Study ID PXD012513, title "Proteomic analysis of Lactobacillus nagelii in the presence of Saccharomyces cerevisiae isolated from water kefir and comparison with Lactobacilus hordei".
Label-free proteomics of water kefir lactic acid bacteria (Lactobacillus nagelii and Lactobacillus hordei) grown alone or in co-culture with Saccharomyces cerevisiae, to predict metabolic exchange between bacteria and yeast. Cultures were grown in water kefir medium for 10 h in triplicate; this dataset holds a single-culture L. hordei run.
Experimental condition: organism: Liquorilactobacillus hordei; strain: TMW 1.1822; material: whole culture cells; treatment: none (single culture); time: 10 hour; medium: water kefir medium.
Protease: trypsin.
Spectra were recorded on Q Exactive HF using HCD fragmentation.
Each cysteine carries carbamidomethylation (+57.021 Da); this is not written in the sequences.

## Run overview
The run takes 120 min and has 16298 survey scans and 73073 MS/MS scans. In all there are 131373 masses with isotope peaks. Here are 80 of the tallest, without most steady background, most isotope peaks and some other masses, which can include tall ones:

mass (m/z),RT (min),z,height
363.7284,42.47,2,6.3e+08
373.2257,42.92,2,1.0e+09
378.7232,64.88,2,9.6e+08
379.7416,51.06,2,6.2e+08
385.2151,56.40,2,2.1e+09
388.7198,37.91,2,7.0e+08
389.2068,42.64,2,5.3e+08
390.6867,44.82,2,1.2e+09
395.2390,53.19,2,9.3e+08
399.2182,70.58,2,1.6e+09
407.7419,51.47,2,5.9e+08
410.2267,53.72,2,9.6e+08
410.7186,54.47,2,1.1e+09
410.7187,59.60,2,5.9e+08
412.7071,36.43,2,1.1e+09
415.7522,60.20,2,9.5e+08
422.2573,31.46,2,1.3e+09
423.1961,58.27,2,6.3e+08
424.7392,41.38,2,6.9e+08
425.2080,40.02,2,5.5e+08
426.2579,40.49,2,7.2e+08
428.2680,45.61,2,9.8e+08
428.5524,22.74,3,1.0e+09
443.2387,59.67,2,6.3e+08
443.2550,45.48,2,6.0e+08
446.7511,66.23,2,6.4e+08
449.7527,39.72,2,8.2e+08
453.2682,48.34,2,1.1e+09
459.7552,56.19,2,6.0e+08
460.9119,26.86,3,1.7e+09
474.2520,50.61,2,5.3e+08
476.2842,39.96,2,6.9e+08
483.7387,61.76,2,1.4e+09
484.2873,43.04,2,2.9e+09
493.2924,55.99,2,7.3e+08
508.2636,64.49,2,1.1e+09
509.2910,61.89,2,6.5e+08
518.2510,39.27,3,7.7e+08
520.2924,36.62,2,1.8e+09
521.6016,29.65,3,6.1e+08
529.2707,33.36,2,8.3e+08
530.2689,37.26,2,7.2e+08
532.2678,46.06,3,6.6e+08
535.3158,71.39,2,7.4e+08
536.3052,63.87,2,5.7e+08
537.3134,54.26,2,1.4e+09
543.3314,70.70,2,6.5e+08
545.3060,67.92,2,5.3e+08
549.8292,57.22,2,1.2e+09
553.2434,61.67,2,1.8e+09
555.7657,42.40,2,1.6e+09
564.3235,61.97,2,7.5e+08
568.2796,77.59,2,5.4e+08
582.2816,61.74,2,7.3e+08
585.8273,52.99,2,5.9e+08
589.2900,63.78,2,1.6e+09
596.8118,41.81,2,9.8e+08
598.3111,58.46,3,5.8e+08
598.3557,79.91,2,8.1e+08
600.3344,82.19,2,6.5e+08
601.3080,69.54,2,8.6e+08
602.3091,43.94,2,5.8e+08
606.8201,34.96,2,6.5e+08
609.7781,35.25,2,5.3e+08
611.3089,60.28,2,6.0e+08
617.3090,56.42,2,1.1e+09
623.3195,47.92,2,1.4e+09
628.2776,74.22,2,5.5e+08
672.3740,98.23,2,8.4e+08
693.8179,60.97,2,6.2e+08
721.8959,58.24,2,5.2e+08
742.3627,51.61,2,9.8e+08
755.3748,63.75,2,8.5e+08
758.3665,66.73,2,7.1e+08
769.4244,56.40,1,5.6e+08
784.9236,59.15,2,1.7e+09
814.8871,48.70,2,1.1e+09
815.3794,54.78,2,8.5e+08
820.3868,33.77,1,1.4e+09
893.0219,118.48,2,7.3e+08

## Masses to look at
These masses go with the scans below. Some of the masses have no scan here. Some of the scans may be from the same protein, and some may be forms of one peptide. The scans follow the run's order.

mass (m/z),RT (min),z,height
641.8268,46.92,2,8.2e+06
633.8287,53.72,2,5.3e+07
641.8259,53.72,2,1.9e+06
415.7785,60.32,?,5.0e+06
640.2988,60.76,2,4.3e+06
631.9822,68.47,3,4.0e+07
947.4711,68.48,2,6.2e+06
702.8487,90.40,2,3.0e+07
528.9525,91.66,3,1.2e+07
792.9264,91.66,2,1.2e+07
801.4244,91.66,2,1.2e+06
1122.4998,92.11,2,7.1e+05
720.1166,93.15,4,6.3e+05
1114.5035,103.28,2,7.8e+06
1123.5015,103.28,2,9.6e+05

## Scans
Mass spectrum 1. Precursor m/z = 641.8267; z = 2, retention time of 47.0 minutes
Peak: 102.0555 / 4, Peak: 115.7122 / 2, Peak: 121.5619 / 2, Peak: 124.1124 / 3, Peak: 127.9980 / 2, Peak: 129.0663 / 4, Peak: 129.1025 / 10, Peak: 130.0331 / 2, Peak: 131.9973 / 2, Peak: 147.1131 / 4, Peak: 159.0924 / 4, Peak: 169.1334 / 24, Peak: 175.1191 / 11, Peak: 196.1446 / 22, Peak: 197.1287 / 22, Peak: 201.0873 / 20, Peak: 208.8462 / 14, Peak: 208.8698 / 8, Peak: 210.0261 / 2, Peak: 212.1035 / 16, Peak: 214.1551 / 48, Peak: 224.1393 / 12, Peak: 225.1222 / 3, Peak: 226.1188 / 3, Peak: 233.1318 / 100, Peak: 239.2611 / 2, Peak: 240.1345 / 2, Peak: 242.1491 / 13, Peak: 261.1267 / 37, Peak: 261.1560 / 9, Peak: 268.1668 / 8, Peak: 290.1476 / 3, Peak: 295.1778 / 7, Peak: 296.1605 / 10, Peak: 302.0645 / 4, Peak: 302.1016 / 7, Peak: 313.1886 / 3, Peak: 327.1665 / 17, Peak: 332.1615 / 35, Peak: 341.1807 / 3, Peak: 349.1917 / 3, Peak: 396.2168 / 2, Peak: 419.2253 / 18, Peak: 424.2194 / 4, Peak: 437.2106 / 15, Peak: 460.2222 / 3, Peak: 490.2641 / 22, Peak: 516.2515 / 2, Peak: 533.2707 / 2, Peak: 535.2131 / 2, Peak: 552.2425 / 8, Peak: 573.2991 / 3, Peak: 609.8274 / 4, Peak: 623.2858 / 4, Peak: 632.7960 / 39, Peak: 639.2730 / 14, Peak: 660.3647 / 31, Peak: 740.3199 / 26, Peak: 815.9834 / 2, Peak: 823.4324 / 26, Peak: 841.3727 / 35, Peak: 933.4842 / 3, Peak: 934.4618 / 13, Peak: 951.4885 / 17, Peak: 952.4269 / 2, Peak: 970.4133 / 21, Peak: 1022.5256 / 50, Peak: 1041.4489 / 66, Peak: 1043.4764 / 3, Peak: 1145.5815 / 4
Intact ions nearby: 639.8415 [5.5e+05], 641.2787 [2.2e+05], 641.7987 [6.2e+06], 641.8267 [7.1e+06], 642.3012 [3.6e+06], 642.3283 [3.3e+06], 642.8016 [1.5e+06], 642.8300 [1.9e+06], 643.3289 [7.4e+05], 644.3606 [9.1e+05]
Top candidate: M[Oxidation]IAQYGIASANK
Conf.: 0.99
Next best: nothing close
Marked peaks: y1-H2O 129.1025, y1 147.1131, b2-CH4SO 197.1287, a2 233.1318, b2 261.1267, y2 261.1560, b3-CH4SO 268.1668, b3 332.1615, y4 419.2253, b4 460.2222, y5 490.2641, prec-CH4SO(2+) 609.8274, b5 623.2858, y7 660.3647, y8 823.4324, y9-H2O 933.4842, y9-NH3 934.4618, y9 951.4885, y10 1022.5256
Likely interfering peptide: QIAETTSDFDR, 2+, precursor 641.80. Ions: y1 175.1191, b2 242.1491, y2 290.1476, b3 313.1886, y4 552.2425, y5 639.2730, y6 740.3199, y7 841.3727, y8 970.4133, y9 1041.4489

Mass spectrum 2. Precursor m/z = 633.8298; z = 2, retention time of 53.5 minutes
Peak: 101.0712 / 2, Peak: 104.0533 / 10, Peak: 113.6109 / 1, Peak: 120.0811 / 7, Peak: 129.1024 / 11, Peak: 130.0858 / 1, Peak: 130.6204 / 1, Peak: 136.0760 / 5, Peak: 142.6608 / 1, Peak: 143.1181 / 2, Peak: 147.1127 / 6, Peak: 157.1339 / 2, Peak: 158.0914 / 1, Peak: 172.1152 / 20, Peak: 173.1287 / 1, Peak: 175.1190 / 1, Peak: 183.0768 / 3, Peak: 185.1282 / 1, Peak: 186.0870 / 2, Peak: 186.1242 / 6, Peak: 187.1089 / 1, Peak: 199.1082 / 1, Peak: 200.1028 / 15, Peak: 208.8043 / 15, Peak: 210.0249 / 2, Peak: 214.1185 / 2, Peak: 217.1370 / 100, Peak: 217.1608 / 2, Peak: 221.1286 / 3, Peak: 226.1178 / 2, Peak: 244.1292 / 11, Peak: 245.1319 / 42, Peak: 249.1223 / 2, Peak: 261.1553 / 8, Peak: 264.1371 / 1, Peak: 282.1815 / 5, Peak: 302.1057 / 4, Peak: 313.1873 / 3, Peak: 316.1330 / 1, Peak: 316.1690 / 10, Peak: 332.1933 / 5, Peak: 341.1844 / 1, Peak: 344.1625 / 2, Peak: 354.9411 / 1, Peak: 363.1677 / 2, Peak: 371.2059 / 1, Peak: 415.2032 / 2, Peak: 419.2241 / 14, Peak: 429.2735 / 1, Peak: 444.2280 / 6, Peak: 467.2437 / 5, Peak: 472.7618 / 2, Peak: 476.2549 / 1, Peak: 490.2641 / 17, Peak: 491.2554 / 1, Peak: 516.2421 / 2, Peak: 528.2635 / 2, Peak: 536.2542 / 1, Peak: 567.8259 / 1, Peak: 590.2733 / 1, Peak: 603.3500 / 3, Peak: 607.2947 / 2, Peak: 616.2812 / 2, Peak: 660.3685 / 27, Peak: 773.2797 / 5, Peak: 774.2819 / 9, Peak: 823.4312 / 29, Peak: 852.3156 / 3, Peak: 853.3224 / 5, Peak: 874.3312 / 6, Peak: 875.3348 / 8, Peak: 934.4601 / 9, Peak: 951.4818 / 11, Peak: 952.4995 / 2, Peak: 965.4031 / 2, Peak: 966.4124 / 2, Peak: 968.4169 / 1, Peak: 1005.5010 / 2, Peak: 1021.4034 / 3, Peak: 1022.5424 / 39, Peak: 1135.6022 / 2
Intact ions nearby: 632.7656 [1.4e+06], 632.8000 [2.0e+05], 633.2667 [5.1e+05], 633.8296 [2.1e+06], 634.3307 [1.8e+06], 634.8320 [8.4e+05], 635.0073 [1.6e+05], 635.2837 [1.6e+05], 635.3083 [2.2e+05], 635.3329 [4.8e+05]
Against scan 1, the neutral mass is about 15.99 Da lighter. Recurring here: scan 1's y1, y2, y4, y5, y7, y8, y9 and y10. Shifted by that mass: scan 1's b2 to 245.1319, b3 to 316.1690, b4 to 444.2280, b5 to 607.2947.
Top candidate: MIAQYGIASANK
Conf.: 0.99
Next best: nothing close
Marked peaks: imm Q 101.0712, imm M 104.0533, y1-H2O 129.1024, y1-NH3 130.0858, imm Y 136.0760, y1 147.1127, int. IA-CO 157.1339, int. AN-CO 158.0914, int. IA 185.1282, int. AN 186.0870, int. AQ 200.1028, a2 217.1370, y2-NH3 244.1292, b2 245.1319, y2 261.1553, int. IAQ 313.1873, b3 316.1690, y3 332.1933, int. AQY 363.1677, y4 419.2241, b4 444.2280, y9-H2O(2+) 467.2437, y9(2+) 476.2549, y5 490.2641, b5-NH3 590.2733, y6 603.3500, b5 607.2947, y7 660.3685, y8 823.4312, y9-NH3 934.4601, y9 951.4818, y10-NH3 1005.5010, y10 1022.5424, y11 1135.6022

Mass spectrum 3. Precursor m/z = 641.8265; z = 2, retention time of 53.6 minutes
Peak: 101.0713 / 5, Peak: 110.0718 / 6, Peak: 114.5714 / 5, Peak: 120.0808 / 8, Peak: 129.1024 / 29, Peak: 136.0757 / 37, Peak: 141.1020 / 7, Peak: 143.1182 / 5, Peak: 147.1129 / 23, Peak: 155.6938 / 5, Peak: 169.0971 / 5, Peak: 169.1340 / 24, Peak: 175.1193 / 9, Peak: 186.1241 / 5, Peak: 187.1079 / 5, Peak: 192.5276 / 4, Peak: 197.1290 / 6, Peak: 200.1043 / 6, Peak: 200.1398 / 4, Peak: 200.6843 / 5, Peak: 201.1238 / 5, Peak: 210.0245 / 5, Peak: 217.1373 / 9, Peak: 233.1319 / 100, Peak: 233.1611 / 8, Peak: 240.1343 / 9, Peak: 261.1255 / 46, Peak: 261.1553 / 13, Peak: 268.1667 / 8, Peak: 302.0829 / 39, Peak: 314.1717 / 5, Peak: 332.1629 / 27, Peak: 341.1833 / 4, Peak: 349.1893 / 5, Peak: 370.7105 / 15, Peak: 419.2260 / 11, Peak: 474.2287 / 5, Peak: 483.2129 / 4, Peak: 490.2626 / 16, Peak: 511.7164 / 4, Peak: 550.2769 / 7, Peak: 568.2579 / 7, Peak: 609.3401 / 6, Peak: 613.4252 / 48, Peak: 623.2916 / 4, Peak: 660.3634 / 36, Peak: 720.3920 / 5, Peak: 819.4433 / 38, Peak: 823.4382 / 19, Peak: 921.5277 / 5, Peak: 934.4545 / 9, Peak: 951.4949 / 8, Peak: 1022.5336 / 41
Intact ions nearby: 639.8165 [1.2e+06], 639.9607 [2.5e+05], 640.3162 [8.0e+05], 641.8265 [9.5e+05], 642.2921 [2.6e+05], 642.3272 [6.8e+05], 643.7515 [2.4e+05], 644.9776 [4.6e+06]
Same precursor as scan 1, but 7 min later. Shared peaks include that scan's y1, y2, y4, y5, y7, y8, y9 and y10.
Top candidate: M[Oxidation]IAQYGIASANK
Conf.: 0.99
Next best: nothing close
Marked peaks: imm Q 101.0713, y1-H2O 129.1024, imm Y 136.0757, y1 147.1129, b2-CH4SO 197.1290, int. AQ 200.1043, a2 233.1319, b2 261.1255, y2 261.1553, b3-CH4SO 268.1667, b3 332.1629, y4 419.2260, y5 490.2626, b5 623.2916, y7 660.3634, y8 823.4382, y9-NH3 934.4545, y9 951.4949, y10 1022.5336

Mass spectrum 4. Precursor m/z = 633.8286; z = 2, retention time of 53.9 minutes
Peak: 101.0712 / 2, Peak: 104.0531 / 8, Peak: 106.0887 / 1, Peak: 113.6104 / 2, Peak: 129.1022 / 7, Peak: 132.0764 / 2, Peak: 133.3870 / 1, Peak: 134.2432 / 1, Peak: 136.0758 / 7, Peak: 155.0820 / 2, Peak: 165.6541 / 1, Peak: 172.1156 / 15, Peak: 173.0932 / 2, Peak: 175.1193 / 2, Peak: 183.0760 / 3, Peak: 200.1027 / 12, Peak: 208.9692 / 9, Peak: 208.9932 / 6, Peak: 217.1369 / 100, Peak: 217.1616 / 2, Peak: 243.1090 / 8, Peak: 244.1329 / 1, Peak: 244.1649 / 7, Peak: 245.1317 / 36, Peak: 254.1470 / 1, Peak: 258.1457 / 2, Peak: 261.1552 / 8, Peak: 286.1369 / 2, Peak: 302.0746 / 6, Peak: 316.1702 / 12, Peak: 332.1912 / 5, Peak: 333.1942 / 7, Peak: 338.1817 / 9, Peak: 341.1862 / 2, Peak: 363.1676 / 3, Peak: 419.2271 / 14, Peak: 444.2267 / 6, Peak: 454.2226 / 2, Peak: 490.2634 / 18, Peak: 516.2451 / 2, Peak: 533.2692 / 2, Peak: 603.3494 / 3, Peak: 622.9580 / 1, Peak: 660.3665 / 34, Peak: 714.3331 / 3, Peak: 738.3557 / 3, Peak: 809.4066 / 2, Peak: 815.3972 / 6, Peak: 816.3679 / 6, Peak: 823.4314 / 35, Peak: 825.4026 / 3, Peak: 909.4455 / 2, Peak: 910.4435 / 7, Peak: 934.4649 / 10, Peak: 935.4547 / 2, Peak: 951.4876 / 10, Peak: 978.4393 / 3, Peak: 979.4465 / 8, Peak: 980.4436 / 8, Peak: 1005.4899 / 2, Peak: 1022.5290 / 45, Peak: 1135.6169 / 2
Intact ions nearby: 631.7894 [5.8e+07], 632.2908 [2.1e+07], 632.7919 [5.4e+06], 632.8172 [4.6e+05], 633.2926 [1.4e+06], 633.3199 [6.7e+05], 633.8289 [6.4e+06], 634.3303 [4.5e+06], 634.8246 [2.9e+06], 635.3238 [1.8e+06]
Same precursor as scan 2 and at about the same time. Recurring here: scan 2's y4, y5, y6, y7, y8, y9, y10 and y11.
Top candidate: MIAQYGIASANK
Conf.: 0.99
Next best: nothing close
Marked peaks: imm Q 101.0712, imm M 104.0531, y1-H2O 129.1022, imm Y 136.0758, int. AQ 200.1027, a2 217.1369, y2-NH3 244.1329, b2 245.1317, y2 261.1552, b3 316.1702, y3 332.1912, int. AQY 363.1676, y4 419.2271, b4 444.2267, y5 490.2634, y6 603.3494, y7 660.3665, y8 823.4314, y9-NH3 934.4649, b9 935.4547, y9 951.4876, y10-NH3 1005.4899, y10 1022.5290, y11 1135.6169

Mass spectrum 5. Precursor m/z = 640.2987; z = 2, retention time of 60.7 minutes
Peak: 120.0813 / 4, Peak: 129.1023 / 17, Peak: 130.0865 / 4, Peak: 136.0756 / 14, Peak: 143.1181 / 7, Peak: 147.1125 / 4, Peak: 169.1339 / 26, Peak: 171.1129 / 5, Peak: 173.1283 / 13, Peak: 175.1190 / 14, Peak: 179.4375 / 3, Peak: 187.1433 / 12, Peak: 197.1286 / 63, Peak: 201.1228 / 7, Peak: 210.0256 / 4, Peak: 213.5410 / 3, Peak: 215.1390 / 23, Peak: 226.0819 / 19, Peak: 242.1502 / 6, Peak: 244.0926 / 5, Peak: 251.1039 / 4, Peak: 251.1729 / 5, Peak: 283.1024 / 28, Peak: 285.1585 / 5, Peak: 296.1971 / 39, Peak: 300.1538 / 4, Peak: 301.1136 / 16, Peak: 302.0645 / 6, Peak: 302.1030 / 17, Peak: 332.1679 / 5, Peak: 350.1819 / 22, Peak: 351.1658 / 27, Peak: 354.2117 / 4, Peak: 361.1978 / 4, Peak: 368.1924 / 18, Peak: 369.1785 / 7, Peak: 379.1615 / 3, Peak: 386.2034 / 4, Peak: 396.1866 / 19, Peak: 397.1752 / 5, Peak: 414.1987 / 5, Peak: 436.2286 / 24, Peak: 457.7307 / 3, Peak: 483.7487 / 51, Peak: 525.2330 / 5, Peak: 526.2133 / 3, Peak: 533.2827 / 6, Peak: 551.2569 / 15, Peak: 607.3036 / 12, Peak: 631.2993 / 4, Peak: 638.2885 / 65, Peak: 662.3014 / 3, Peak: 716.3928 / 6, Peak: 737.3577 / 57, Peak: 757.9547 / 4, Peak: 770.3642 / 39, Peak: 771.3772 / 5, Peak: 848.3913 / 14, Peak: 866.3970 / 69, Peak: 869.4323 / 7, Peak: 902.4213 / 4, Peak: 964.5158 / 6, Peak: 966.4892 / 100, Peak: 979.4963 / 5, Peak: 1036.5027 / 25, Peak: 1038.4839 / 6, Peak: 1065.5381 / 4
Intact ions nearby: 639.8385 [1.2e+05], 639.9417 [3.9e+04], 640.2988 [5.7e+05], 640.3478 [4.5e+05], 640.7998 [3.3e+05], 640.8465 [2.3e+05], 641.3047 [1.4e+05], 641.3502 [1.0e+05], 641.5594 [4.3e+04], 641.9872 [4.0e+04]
Top candidate: ENGLEVSDFNR
Conf.: 0.99
Next best: nothing close
Marked peaks: imm F 120.0813, y1 175.1190, b2-H2O 226.0819, b2 244.0926, b3-H2O 283.1024, int. GLE 300.1538, b3 301.1136, y6(2+) 369.1785, a4 386.2034, b4-H2O 396.1866, b4-NH3 397.1752, b4 414.1987, y3 436.2286, b5-H2O 525.2330, b5-NH3 526.2133, y4 551.2569, prec-H2O(2+) 631.2993, y5 638.2885, y6 737.3577, y7-H2O 848.3913, y7 866.3970, y9 1036.5027
Likely interfering peptide: LTVPVYSNTTGK, 2+, precursor 640.35. Ions: y1 147.1125, b2 215.1390, y6 607.3036, y7 770.3642, y8 869.4323, y9 966.4892

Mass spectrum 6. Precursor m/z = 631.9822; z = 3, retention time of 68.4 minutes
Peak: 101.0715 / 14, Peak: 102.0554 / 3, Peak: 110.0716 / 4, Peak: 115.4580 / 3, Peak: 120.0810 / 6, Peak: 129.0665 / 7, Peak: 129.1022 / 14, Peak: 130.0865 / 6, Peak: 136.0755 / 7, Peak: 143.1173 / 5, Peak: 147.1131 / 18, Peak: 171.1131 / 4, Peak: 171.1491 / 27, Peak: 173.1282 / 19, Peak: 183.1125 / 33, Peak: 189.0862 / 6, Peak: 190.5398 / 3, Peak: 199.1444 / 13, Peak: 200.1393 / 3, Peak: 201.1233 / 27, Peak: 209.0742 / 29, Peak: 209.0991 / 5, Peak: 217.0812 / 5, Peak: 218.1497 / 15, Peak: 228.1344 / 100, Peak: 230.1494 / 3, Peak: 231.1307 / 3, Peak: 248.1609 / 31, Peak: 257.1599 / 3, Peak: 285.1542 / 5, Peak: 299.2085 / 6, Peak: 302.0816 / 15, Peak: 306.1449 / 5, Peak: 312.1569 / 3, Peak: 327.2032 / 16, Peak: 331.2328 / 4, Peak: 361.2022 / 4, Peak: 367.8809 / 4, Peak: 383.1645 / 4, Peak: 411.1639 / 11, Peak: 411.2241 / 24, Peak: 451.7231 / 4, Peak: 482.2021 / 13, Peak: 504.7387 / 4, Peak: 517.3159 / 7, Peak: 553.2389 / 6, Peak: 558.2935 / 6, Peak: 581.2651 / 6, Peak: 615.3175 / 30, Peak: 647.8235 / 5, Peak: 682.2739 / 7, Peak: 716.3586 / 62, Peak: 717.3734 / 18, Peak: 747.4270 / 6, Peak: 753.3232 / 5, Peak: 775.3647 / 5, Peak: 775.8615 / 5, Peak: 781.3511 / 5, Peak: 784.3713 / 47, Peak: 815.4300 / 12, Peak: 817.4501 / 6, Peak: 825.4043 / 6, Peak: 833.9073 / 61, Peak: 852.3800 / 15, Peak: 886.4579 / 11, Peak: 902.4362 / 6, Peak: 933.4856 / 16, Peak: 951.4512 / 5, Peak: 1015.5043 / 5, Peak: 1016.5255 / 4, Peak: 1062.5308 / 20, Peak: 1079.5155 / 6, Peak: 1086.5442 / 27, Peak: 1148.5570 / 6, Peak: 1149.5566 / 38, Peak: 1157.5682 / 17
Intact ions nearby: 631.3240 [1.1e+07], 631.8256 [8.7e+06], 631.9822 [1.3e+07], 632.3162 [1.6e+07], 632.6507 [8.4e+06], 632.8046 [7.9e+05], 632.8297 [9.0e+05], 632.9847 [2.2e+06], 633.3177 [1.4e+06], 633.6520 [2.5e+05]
Top candidate: GAVVGTDHAAEAVTGFYTK
Conf.: 0.99
Next best: nothing close
Marked peaks: a2 101.0715, imm E 102.0554, imm H 110.0716, imm F 120.0810, b2 129.0665, y1-H2O 129.1022, y1-NH3 130.0865, imm Y 136.0755, int. AV-CO 143.1173, y1 147.1131, int. AV 171.1131, int. VV-CO 171.1491, int. VT-CO 173.1282, int. VT-H2O 183.1125, int. TD-CO 189.0862, int. VV 199.1444, a3 200.1393, int. VT 201.1233, int. TD 217.0812, b3 228.1344, y2-H2O 230.1494, y2-NH3 231.1307, y2 248.1609, a4 299.2085, int. TGF 306.1449, b4 327.2032, int. GTDH 411.1639, y3 411.2241, b11(2+) 504.7387, y4 558.2935, y5 615.3175, y12(2+) 647.8235, y6 716.3586, y15-H2O(2+) 775.3647, y15-NH3(2+) 775.8615, y15(2+) 784.3713, y7 815.4300, y16-NH3(2+) 825.4043, y16(2+) 833.9073, y8 886.4579, y9 1015.5043, b12 1079.5155, y10 1086.5442, y11 1157.5682

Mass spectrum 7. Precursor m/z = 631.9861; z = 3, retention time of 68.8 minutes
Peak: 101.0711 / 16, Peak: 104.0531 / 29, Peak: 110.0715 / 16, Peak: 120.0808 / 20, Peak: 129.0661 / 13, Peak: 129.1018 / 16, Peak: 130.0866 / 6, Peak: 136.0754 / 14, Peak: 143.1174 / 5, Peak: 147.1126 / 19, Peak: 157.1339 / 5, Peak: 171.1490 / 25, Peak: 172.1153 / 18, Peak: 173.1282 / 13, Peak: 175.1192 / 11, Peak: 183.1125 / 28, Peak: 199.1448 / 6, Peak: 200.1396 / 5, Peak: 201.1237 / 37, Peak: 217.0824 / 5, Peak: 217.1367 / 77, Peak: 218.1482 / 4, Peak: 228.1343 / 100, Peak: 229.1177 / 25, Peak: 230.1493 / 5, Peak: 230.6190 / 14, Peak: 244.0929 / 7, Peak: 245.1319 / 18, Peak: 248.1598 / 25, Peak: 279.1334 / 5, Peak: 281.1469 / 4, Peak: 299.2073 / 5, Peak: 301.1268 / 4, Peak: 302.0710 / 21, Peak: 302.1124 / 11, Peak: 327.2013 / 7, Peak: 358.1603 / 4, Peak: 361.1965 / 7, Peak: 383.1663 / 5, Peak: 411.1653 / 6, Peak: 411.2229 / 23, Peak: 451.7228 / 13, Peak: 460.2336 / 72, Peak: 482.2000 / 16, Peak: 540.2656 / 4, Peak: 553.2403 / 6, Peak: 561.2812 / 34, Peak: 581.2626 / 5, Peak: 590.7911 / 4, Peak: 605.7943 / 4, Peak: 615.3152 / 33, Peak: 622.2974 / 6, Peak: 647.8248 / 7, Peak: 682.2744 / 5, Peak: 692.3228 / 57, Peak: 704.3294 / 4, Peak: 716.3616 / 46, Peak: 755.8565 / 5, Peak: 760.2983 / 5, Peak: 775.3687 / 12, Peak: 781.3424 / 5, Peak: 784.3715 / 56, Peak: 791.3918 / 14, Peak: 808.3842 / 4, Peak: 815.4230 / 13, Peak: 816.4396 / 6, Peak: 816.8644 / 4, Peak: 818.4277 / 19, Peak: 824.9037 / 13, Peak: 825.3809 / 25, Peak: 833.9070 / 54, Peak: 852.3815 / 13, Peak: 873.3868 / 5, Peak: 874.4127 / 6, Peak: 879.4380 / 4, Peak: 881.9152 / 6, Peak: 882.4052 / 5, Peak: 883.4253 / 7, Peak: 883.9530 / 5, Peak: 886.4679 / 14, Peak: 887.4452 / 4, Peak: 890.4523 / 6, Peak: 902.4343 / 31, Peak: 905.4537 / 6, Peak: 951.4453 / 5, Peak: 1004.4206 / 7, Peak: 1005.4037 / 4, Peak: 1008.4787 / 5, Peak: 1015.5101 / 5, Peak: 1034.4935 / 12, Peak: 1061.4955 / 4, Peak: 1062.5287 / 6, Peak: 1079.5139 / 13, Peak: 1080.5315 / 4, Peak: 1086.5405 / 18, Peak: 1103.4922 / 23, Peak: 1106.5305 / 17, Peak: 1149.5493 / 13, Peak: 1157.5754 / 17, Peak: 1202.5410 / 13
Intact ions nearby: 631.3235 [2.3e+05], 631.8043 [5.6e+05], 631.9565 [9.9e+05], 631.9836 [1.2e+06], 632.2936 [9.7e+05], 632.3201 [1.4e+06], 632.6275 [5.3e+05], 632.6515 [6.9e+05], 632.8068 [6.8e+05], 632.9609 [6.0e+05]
Same precursor as scan 6 and at about the same time. Recurring here: that scan's y7, y8, y9, y10, y11, y12(2+), y15(2+) and y16(2+).
Top candidate: GAVVGTDHAAEAVTGFYTK
Conf.: 0.90
Next best: nothing close
Marked peaks: a2 101.0711, imm H 110.0715, imm F 120.0808, b2 129.0661, y1-H2O 129.1018, y1-NH3 130.0866, imm Y 136.0754, y1 147.1126, int. VV-CO 171.1490, int. VT-CO 173.1282, int. VT-H2O 183.1125, int. VV 199.1448, a3 200.1396, int. VT 201.1237, int. TD 217.0824, b3 228.1343, y2-H2O 230.1493, y2 248.1598, a4 299.2073, b4 327.2013, int. GTDH 411.1653, y3 411.2229, b12(2+) 540.2656, y5 615.3152, y12(2+) 647.8248, y6 716.3616, y14(2+) 755.8565, y15-H2O(2+) 775.3687, y15(2+) 784.3715, b9 808.3842, y7 815.4230, y16-H2O(2+) 824.9037, y16-NH3(2+) 825.3809, y16(2+) 833.9070, b18(2+) 874.4127, b10 879.4380, y17(2+) 883.4253, y8 886.4679, b11 1008.4787, y9 1015.5101, b12-H2O 1061.4955, b12 1079.5139, y10 1086.5405, y11 1157.5754
Likely interfering peptide: MLNEYHSEVVMTPMGR, 3+, precursor 631.96. Ions: y1 175.1192, b2 245.1319, y4 460.2336, y5 561.2812, y6 692.3228, y7 791.3918, y8 890.4523, y10 1106.5305

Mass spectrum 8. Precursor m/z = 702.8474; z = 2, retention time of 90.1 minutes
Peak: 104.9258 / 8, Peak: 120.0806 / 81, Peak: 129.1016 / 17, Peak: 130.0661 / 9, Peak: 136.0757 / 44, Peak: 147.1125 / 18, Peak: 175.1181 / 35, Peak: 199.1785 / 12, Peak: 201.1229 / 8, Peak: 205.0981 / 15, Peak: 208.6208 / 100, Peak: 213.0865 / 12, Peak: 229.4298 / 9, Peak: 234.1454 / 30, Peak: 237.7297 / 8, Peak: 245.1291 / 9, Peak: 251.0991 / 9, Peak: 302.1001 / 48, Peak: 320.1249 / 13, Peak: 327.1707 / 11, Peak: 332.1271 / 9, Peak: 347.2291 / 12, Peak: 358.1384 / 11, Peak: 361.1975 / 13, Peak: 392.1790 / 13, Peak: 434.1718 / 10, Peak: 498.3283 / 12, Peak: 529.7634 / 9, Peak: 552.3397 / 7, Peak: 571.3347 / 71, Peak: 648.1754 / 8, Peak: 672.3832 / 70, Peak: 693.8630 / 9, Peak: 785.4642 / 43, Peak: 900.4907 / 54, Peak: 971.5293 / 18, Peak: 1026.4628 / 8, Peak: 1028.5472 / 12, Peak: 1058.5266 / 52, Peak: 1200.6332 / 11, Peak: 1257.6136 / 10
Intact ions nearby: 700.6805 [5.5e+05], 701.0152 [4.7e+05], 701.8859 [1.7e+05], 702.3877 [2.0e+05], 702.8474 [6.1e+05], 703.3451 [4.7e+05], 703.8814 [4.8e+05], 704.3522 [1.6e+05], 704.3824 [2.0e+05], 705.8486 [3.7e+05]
Top candidate: FGDGGADITPLWR
Conf.: 0.99
Next best: nothing close
Marked peaks: imm F 120.0806, y1 175.1181, b2 205.0981, b3 320.1249, y2 361.1975, b5 434.1718, y4 571.3347, y5 672.3832, y6 785.4642, y7 900.4907, y8 971.5293, y9 1028.5472, y12 1257.6136

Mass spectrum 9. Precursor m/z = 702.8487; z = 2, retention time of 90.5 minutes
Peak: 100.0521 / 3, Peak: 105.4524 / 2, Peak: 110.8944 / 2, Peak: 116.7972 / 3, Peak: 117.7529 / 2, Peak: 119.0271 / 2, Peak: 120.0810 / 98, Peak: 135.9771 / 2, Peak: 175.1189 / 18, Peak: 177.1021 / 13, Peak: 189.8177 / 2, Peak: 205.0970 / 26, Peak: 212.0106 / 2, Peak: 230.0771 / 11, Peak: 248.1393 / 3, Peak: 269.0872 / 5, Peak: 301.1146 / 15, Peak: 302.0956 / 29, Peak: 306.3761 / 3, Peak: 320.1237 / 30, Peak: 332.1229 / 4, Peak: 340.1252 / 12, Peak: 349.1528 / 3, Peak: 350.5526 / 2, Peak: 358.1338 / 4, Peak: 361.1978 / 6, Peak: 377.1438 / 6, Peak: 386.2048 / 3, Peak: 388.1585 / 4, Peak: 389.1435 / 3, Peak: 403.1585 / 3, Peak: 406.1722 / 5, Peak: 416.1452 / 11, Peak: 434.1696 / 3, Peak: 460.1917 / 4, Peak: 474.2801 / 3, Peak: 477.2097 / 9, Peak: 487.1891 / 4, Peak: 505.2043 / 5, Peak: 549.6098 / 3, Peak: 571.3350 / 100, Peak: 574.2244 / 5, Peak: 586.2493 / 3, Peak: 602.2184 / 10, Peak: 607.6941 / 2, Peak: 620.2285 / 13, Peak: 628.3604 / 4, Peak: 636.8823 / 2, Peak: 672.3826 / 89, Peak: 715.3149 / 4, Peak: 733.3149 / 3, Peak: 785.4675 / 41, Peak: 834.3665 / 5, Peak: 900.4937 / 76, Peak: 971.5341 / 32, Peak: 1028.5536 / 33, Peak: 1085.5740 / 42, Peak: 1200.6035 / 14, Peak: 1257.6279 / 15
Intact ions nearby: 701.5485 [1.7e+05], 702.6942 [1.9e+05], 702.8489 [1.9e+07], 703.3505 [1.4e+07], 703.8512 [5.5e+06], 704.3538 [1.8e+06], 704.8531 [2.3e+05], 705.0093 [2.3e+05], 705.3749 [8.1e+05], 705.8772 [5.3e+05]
Same precursor as scan 8 and at about the same time. Recurring here: scan 8's y2, y4, y5, y6, y7, y8, y9 and y12.
Top candidate: FGDGGADITPLWR
Conf.: 0.99
Next best: nothing close
Marked peaks: imm F 120.0810, y1 175.1189, a2 177.1021, b2 205.0970, int. GDG 230.0771, int. DGGA 301.1146, b3 320.1237, a4 349.1528, y2 361.1978, b4 377.1438, a5 406.1722, b5 434.1696, y3 474.2801, a6 477.2097, b6-H2O 487.1891, b6 505.2043, y4 571.3350, b7-H2O 602.2184, b7 620.2285, y5 672.3826, b8 733.3149, y6 785.4675, b9 834.3665, y7 900.4937, y8 971.5341, y9 1028.5536, y10 1085.5740, y11 1200.6035, y12 1257.6279

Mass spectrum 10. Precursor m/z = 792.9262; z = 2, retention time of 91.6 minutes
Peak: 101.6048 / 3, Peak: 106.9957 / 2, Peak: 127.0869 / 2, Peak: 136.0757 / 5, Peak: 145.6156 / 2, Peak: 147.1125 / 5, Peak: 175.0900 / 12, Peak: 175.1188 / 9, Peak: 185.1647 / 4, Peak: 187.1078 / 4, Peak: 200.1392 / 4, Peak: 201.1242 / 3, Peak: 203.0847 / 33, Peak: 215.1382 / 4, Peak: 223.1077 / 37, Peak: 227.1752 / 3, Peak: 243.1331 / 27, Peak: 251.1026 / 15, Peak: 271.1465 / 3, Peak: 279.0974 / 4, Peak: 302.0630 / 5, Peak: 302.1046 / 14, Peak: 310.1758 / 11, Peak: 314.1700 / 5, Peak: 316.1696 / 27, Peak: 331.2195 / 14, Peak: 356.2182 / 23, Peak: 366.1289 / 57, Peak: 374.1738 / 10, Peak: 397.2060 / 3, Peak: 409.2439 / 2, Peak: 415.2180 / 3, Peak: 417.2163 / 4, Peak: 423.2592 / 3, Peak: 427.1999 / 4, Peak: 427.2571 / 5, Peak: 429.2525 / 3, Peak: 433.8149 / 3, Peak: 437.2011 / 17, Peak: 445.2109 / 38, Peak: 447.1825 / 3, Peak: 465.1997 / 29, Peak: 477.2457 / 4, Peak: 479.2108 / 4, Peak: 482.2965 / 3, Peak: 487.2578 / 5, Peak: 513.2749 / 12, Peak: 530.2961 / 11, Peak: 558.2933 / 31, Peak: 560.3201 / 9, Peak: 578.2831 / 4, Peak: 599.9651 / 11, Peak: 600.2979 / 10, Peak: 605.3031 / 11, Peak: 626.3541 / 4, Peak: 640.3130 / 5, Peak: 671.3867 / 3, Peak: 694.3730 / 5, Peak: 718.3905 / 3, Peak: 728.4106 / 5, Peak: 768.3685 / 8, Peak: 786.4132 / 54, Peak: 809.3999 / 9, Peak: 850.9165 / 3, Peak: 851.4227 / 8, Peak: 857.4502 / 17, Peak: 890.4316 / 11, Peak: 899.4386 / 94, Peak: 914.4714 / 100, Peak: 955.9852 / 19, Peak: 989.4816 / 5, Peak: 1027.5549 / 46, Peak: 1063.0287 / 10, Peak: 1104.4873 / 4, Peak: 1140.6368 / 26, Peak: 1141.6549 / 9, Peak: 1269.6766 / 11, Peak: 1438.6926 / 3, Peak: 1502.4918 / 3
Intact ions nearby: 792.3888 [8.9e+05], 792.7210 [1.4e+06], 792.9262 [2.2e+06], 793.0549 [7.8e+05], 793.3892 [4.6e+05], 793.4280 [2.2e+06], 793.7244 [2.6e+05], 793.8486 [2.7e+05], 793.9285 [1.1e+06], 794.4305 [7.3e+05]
Top candidate: AMLELLGAPEHLYK
Conf.: 0.99
Next best: nothing close
Marked peaks: imm Y 136.0757, y1 147.1125, a2 175.0900, b2 203.0847, int. LE-CO 215.1382, int. LL 227.1752, int. LE 243.1331, y2 310.1758, b3 316.1696, int. LEL 356.2182, int. MLE 374.1738, a4 417.2163, y3 423.2592, b4-H2O 427.1999, b4 445.2109, int. PEHL 477.2457, int. MLEL 487.2578, a5 530.2961, b5 558.2933, y4 560.3201, y6 786.4132, y7 857.4502, y8 914.4714, y9 1027.5549, y10 1140.6368, y11 1269.6766

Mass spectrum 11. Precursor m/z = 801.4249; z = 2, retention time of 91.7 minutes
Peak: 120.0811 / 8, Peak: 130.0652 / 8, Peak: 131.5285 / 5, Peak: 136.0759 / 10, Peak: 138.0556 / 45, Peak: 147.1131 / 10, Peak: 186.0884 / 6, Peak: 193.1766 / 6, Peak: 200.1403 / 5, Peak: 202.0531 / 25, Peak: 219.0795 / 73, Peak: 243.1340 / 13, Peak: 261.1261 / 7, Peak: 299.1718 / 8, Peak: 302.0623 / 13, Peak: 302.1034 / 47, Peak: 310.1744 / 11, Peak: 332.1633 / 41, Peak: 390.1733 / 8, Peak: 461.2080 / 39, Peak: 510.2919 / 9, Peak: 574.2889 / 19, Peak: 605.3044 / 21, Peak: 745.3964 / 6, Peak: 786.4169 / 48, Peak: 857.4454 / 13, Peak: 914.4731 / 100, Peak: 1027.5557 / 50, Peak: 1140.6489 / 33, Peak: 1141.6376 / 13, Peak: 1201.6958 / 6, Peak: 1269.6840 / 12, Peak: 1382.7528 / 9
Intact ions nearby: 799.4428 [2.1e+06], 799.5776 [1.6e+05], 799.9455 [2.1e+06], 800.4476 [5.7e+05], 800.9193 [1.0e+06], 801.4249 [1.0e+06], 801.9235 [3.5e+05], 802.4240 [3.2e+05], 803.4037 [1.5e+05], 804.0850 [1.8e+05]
Top candidate: AM[Oxidation]LELLGAPEHLYK isolated at M+1
Conf.: 0.99
Next best: nothing close
Marked peaks: imm Y 136.0759, y1 147.1131, b2 219.0795, int. LE 243.1340, int. M[Oxidation]L 261.1261, y2 310.1744, b3 332.1633, b4 461.2080, b5-CH4SO 510.2919, b5 574.2889, y6 786.4169, y7 857.4454, y8 914.4731, y9 1027.5557, y10 1140.6489, y11 1269.6840, y12 1382.7528

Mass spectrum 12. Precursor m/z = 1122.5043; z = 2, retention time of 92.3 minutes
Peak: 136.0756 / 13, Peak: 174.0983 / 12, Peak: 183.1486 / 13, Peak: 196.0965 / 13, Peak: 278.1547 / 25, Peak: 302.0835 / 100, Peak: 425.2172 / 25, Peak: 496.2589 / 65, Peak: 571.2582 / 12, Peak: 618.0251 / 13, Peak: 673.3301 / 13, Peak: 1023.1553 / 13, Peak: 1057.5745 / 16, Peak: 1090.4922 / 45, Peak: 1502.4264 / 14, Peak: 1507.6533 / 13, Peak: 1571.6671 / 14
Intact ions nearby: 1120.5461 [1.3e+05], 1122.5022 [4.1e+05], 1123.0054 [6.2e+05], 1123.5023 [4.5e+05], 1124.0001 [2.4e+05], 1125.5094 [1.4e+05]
Top candidate: LPYGNQADEQDAM[Oxidation]DAIAFMK
Conf.: 0.60
Next best: nothing close
Marked peaks: imm Y 136.0756, a2 183.1486, y2 278.1547, y3 425.2172, y4 496.2589, b6 673.3301, y14 1571.6671

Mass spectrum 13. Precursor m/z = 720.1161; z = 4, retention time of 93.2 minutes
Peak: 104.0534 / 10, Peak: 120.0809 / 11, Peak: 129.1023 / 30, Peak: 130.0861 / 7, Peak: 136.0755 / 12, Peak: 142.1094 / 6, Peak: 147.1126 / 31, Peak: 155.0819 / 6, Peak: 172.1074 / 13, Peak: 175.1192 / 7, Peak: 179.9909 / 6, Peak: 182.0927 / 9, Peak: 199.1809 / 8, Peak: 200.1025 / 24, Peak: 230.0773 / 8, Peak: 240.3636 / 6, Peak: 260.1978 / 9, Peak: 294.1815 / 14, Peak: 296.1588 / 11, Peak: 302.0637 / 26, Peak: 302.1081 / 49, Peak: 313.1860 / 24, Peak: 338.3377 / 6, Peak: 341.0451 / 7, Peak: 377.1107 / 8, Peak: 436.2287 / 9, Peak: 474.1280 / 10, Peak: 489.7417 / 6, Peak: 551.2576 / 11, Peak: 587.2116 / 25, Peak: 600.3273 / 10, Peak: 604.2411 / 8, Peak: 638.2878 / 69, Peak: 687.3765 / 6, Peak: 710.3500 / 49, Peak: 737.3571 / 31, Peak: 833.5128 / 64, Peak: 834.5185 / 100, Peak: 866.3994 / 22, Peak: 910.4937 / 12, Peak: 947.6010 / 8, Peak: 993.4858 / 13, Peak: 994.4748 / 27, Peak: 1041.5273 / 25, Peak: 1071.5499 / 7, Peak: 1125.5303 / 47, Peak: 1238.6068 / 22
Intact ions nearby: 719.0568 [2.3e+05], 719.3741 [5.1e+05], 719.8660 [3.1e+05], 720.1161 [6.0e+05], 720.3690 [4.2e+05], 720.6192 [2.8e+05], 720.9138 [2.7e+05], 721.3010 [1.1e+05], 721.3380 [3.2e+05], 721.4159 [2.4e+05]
Top candidate: VNIKPATDAMVESIKENGLEVSDFNR isolated at M+1
Conf.: 0.70
Next best: VNIKPATDAMVESIKEN[Deamidated]GLEVSDFNR (0.20)
A deamidated peptide is hard to tell from a heavier isotope of the unmodified one.
Marked peaks (best match): imm M 104.0534, imm F 120.0809, y1 175.1192, y3 436.2287, y4 551.2576, y5 638.2878, y6 737.3571, y7 866.3994, b9 910.4937, b10 1041.5273

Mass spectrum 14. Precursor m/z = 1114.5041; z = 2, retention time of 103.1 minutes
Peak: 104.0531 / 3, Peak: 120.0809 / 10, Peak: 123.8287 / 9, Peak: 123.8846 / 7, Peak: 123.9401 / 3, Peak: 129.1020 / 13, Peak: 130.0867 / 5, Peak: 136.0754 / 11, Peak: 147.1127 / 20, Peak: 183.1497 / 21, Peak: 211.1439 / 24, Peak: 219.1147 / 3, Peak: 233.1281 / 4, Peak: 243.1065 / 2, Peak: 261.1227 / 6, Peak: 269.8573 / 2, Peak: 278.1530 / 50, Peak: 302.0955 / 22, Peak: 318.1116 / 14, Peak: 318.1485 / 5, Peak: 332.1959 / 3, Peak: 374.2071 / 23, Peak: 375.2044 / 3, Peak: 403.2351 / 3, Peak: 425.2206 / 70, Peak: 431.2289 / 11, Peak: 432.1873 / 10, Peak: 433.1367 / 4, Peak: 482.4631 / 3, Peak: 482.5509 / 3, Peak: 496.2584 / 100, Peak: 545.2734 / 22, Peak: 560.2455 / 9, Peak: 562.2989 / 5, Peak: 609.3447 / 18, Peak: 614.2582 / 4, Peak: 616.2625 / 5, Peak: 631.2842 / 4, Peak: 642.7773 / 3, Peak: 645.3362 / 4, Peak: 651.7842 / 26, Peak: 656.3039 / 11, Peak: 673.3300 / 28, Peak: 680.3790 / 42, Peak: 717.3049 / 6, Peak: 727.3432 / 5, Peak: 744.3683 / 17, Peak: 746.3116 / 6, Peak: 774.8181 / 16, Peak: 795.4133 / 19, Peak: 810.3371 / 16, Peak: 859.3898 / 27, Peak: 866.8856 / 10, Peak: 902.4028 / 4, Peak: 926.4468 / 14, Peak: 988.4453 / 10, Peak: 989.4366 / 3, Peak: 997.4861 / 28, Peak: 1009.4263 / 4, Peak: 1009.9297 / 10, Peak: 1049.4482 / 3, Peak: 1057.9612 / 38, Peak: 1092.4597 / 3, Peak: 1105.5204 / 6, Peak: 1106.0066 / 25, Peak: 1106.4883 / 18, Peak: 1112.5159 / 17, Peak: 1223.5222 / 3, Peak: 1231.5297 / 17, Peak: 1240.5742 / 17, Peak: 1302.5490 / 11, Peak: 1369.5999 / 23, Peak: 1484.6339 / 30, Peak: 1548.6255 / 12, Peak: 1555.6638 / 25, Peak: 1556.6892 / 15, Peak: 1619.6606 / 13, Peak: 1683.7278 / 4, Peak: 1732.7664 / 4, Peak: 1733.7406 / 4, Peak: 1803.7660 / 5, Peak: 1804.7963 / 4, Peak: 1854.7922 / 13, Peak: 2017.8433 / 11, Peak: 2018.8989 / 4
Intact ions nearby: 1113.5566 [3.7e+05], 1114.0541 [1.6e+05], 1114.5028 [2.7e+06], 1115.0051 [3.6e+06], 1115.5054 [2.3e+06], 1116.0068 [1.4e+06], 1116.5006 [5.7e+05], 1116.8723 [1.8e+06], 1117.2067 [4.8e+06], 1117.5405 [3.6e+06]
Top candidate: LPYGNQADEQDAMDAIAFMK
Conf.: 0.99
Next best: nothing close
Marked peaks: imm M 104.0531, imm F 120.0809, y1-H2O 129.1020, y1-NH3 130.0867, imm Y 136.0754, y1 147.1127, a2 183.1497, b2 211.1439, int. AF 219.1147, int. NQ 243.1065, y2-NH3 261.1227, y2 278.1530, int. DAM 318.1116, int. IAF 332.1959, b3 374.2071, a4 403.2351, y3 425.2206, b4 431.2289, int. PYGN 432.1873, int. DAMD 433.1367, y4 496.2584, b5 545.2734, int. PYGNQ 560.2455, y5 609.3447, int. PYGNQA 631.2842, a6 645.3362, b6-NH3 656.3039, b6 673.3300, y6 680.3790, b7-NH3 727.3432, b7 744.3683, y7 795.4133, b8 859.3898, y8 926.4468, b9 988.4453, y9 997.4861, y18(2+) 1009.4263, y18(2+) isotope 1009.9297, y19-NH3(2+) 1049.4482, y19(2+) 1057.9612, prec-NH3(2+) 1106.0066, y10 1112.5159, y11-NH3 1223.5222, b11 1231.5297, y11 1240.5742, b12 1302.5490, y12 1369.5999, y13 1484.6339, b14 1548.6255, y14 1555.6638, b15 1619.6606, y15 1683.7278, b16 1732.7664, b17 1803.7660, y17 1854.7922, y18 2017.8433

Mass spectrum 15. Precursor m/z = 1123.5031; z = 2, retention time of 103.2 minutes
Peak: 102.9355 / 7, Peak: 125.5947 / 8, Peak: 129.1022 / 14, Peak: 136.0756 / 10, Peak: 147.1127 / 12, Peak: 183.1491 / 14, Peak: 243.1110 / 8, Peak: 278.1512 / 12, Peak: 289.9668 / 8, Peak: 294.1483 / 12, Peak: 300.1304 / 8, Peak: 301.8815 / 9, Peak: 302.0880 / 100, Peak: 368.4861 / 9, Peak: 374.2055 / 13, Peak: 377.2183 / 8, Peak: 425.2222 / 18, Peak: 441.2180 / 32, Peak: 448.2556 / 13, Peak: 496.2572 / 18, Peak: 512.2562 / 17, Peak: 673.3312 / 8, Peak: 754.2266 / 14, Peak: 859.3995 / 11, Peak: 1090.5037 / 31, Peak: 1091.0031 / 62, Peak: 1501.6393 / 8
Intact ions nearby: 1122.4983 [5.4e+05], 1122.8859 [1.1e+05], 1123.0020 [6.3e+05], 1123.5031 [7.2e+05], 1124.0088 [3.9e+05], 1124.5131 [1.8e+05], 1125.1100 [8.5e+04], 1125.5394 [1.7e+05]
Top candidate: LPYGNQADEQDAM[Oxidation]DAIAFMK isolated at M+2
Conf.: 0.55
Next best: LPYGNQADEQDAMDAIAFM[Oxidation]K isolated at M+2 (0.35)
Same sequence; the site is what is uncertain.
Marked peaks (best match): y1-H2O 129.1022, imm Y 136.0756, y1 147.1127, a2 183.1491, y2 278.1512, int. GNQ 300.1304, b3 374.2055, y3 425.2222, y4 496.2572, b6 673.3312, b8 859.3995, prec-CH4SO(2+) 1090.5037, prec-CH4SO(2+) isotope 1091.0031

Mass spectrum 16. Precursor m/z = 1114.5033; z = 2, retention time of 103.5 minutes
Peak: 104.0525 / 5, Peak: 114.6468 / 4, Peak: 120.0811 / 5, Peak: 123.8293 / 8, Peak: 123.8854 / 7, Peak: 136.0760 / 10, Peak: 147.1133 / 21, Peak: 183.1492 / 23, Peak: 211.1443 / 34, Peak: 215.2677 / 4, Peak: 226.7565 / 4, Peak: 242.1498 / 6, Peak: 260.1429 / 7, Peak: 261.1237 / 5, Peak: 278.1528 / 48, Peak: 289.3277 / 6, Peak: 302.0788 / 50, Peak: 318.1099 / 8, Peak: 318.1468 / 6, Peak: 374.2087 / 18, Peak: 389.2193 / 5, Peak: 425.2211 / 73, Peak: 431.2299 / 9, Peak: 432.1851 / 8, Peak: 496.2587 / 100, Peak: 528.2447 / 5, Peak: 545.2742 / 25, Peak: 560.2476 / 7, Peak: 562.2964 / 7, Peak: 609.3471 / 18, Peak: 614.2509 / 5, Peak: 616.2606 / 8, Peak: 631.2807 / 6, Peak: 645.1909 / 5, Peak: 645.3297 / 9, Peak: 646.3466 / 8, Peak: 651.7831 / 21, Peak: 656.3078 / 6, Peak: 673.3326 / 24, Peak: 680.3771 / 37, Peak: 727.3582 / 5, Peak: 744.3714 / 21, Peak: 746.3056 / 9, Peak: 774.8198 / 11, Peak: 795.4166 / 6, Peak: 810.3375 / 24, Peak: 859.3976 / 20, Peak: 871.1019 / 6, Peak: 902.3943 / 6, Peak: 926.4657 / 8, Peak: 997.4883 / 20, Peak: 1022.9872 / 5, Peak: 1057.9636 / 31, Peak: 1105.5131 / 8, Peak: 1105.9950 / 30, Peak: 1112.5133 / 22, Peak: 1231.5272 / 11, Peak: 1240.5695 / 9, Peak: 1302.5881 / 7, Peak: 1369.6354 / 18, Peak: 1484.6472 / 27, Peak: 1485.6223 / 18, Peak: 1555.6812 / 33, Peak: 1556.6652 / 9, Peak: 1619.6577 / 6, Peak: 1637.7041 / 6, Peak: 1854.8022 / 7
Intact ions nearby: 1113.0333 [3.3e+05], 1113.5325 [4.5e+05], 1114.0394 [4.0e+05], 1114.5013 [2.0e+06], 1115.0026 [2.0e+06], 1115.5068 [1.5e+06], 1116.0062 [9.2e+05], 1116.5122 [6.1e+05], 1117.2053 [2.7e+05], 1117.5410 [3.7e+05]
The same precursor as scan 14 and at about the same time. Recurring here: that scan's y7, y9, y10, y11, y13, y14, y17 and y19(2+).
Top candidate: LPYGNQADEQDAMDAIAFMK
Conf.: 0.99
Next best: nothing close
Marked peaks: imm M 104.0525, imm F 120.0811, imm Y 136.0760, y1 147.1133, a2 183.1492, b2 211.1443, y2-H2O 260.1429, y2-NH3 261.1237, y2 278.1528, int. PYG 318.1468, b3 374.2087, y3 425.2211, b4 431.2299, y4 496.2587, b5-NH3 528.2447, b5 545.2742, int. PYGNQ 560.2476, y5 609.3471, int. PYGNQA 631.2807, b6-NH3 656.3078, b6 673.3326, y6 680.3771, b7 744.3714, y7 795.4166, b8 859.3976, y9 997.4883, y19(2+) 1057.9636, prec-H2O(2+) 1105.5131, prec-NH3(2+) 1105.9950, y10 1112.5133, b11 1231.5272, y11 1240.5695, y13 1484.6472, y14 1555.6812, b15 1619.6577, y17 1854.8022

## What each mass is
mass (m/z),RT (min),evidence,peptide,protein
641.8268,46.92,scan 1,M[Oxidation]IAQYGIASANK,nadE
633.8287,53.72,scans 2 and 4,MIAQYGIASANK,nadE
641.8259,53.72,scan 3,M[Oxidation]IAQYGIASANK,nadE
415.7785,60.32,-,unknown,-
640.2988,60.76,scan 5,ENGLEVSDFNR,nadE
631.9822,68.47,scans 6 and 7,GAVVGTDHAAEAVTGFYTK,nadE
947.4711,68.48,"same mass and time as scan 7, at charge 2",GAVVGTDHAAEAVTGFYTK,nadE
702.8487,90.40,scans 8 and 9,FGDGGADITPLWR,nadE
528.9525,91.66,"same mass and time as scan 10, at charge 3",AMLELLGAPEHLYK,nadE
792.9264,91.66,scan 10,AMLELLGAPEHLYK,nadE
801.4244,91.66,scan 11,AM[Oxidation]LELLGAPEHLYK isolated at M+1,nadE
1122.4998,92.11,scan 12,LPYGNQADEQDAM[Oxidation]DAIAFMK (uncertain),"nadE, if the peptide is right"
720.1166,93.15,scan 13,VNIKPATDAMVESIKENGLEVSDFNR isolated at M+1 (uncertain),nadE
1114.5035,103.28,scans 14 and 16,LPYGNQADEQDAMDAIAFMK,nadE
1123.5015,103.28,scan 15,LPYGNQADEQDAM[Oxidation]DAIAFMK isolated at M+2 (site uncertain),nadE

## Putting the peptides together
- Scans 1, 2, 3, 4, 5, 6, 7, 8, 9, 10, 11, 13, 14, 15 and 16: 7 peptides of NH(3)-dependent NAD(+) synthetase (nadE, A0A3Q8CX52, Liquorilactobacillus hordei). These scans cover residues 84-103, 110-135, 144-187 and 195-208 of its 275 residues. Scan 12 may belong here too.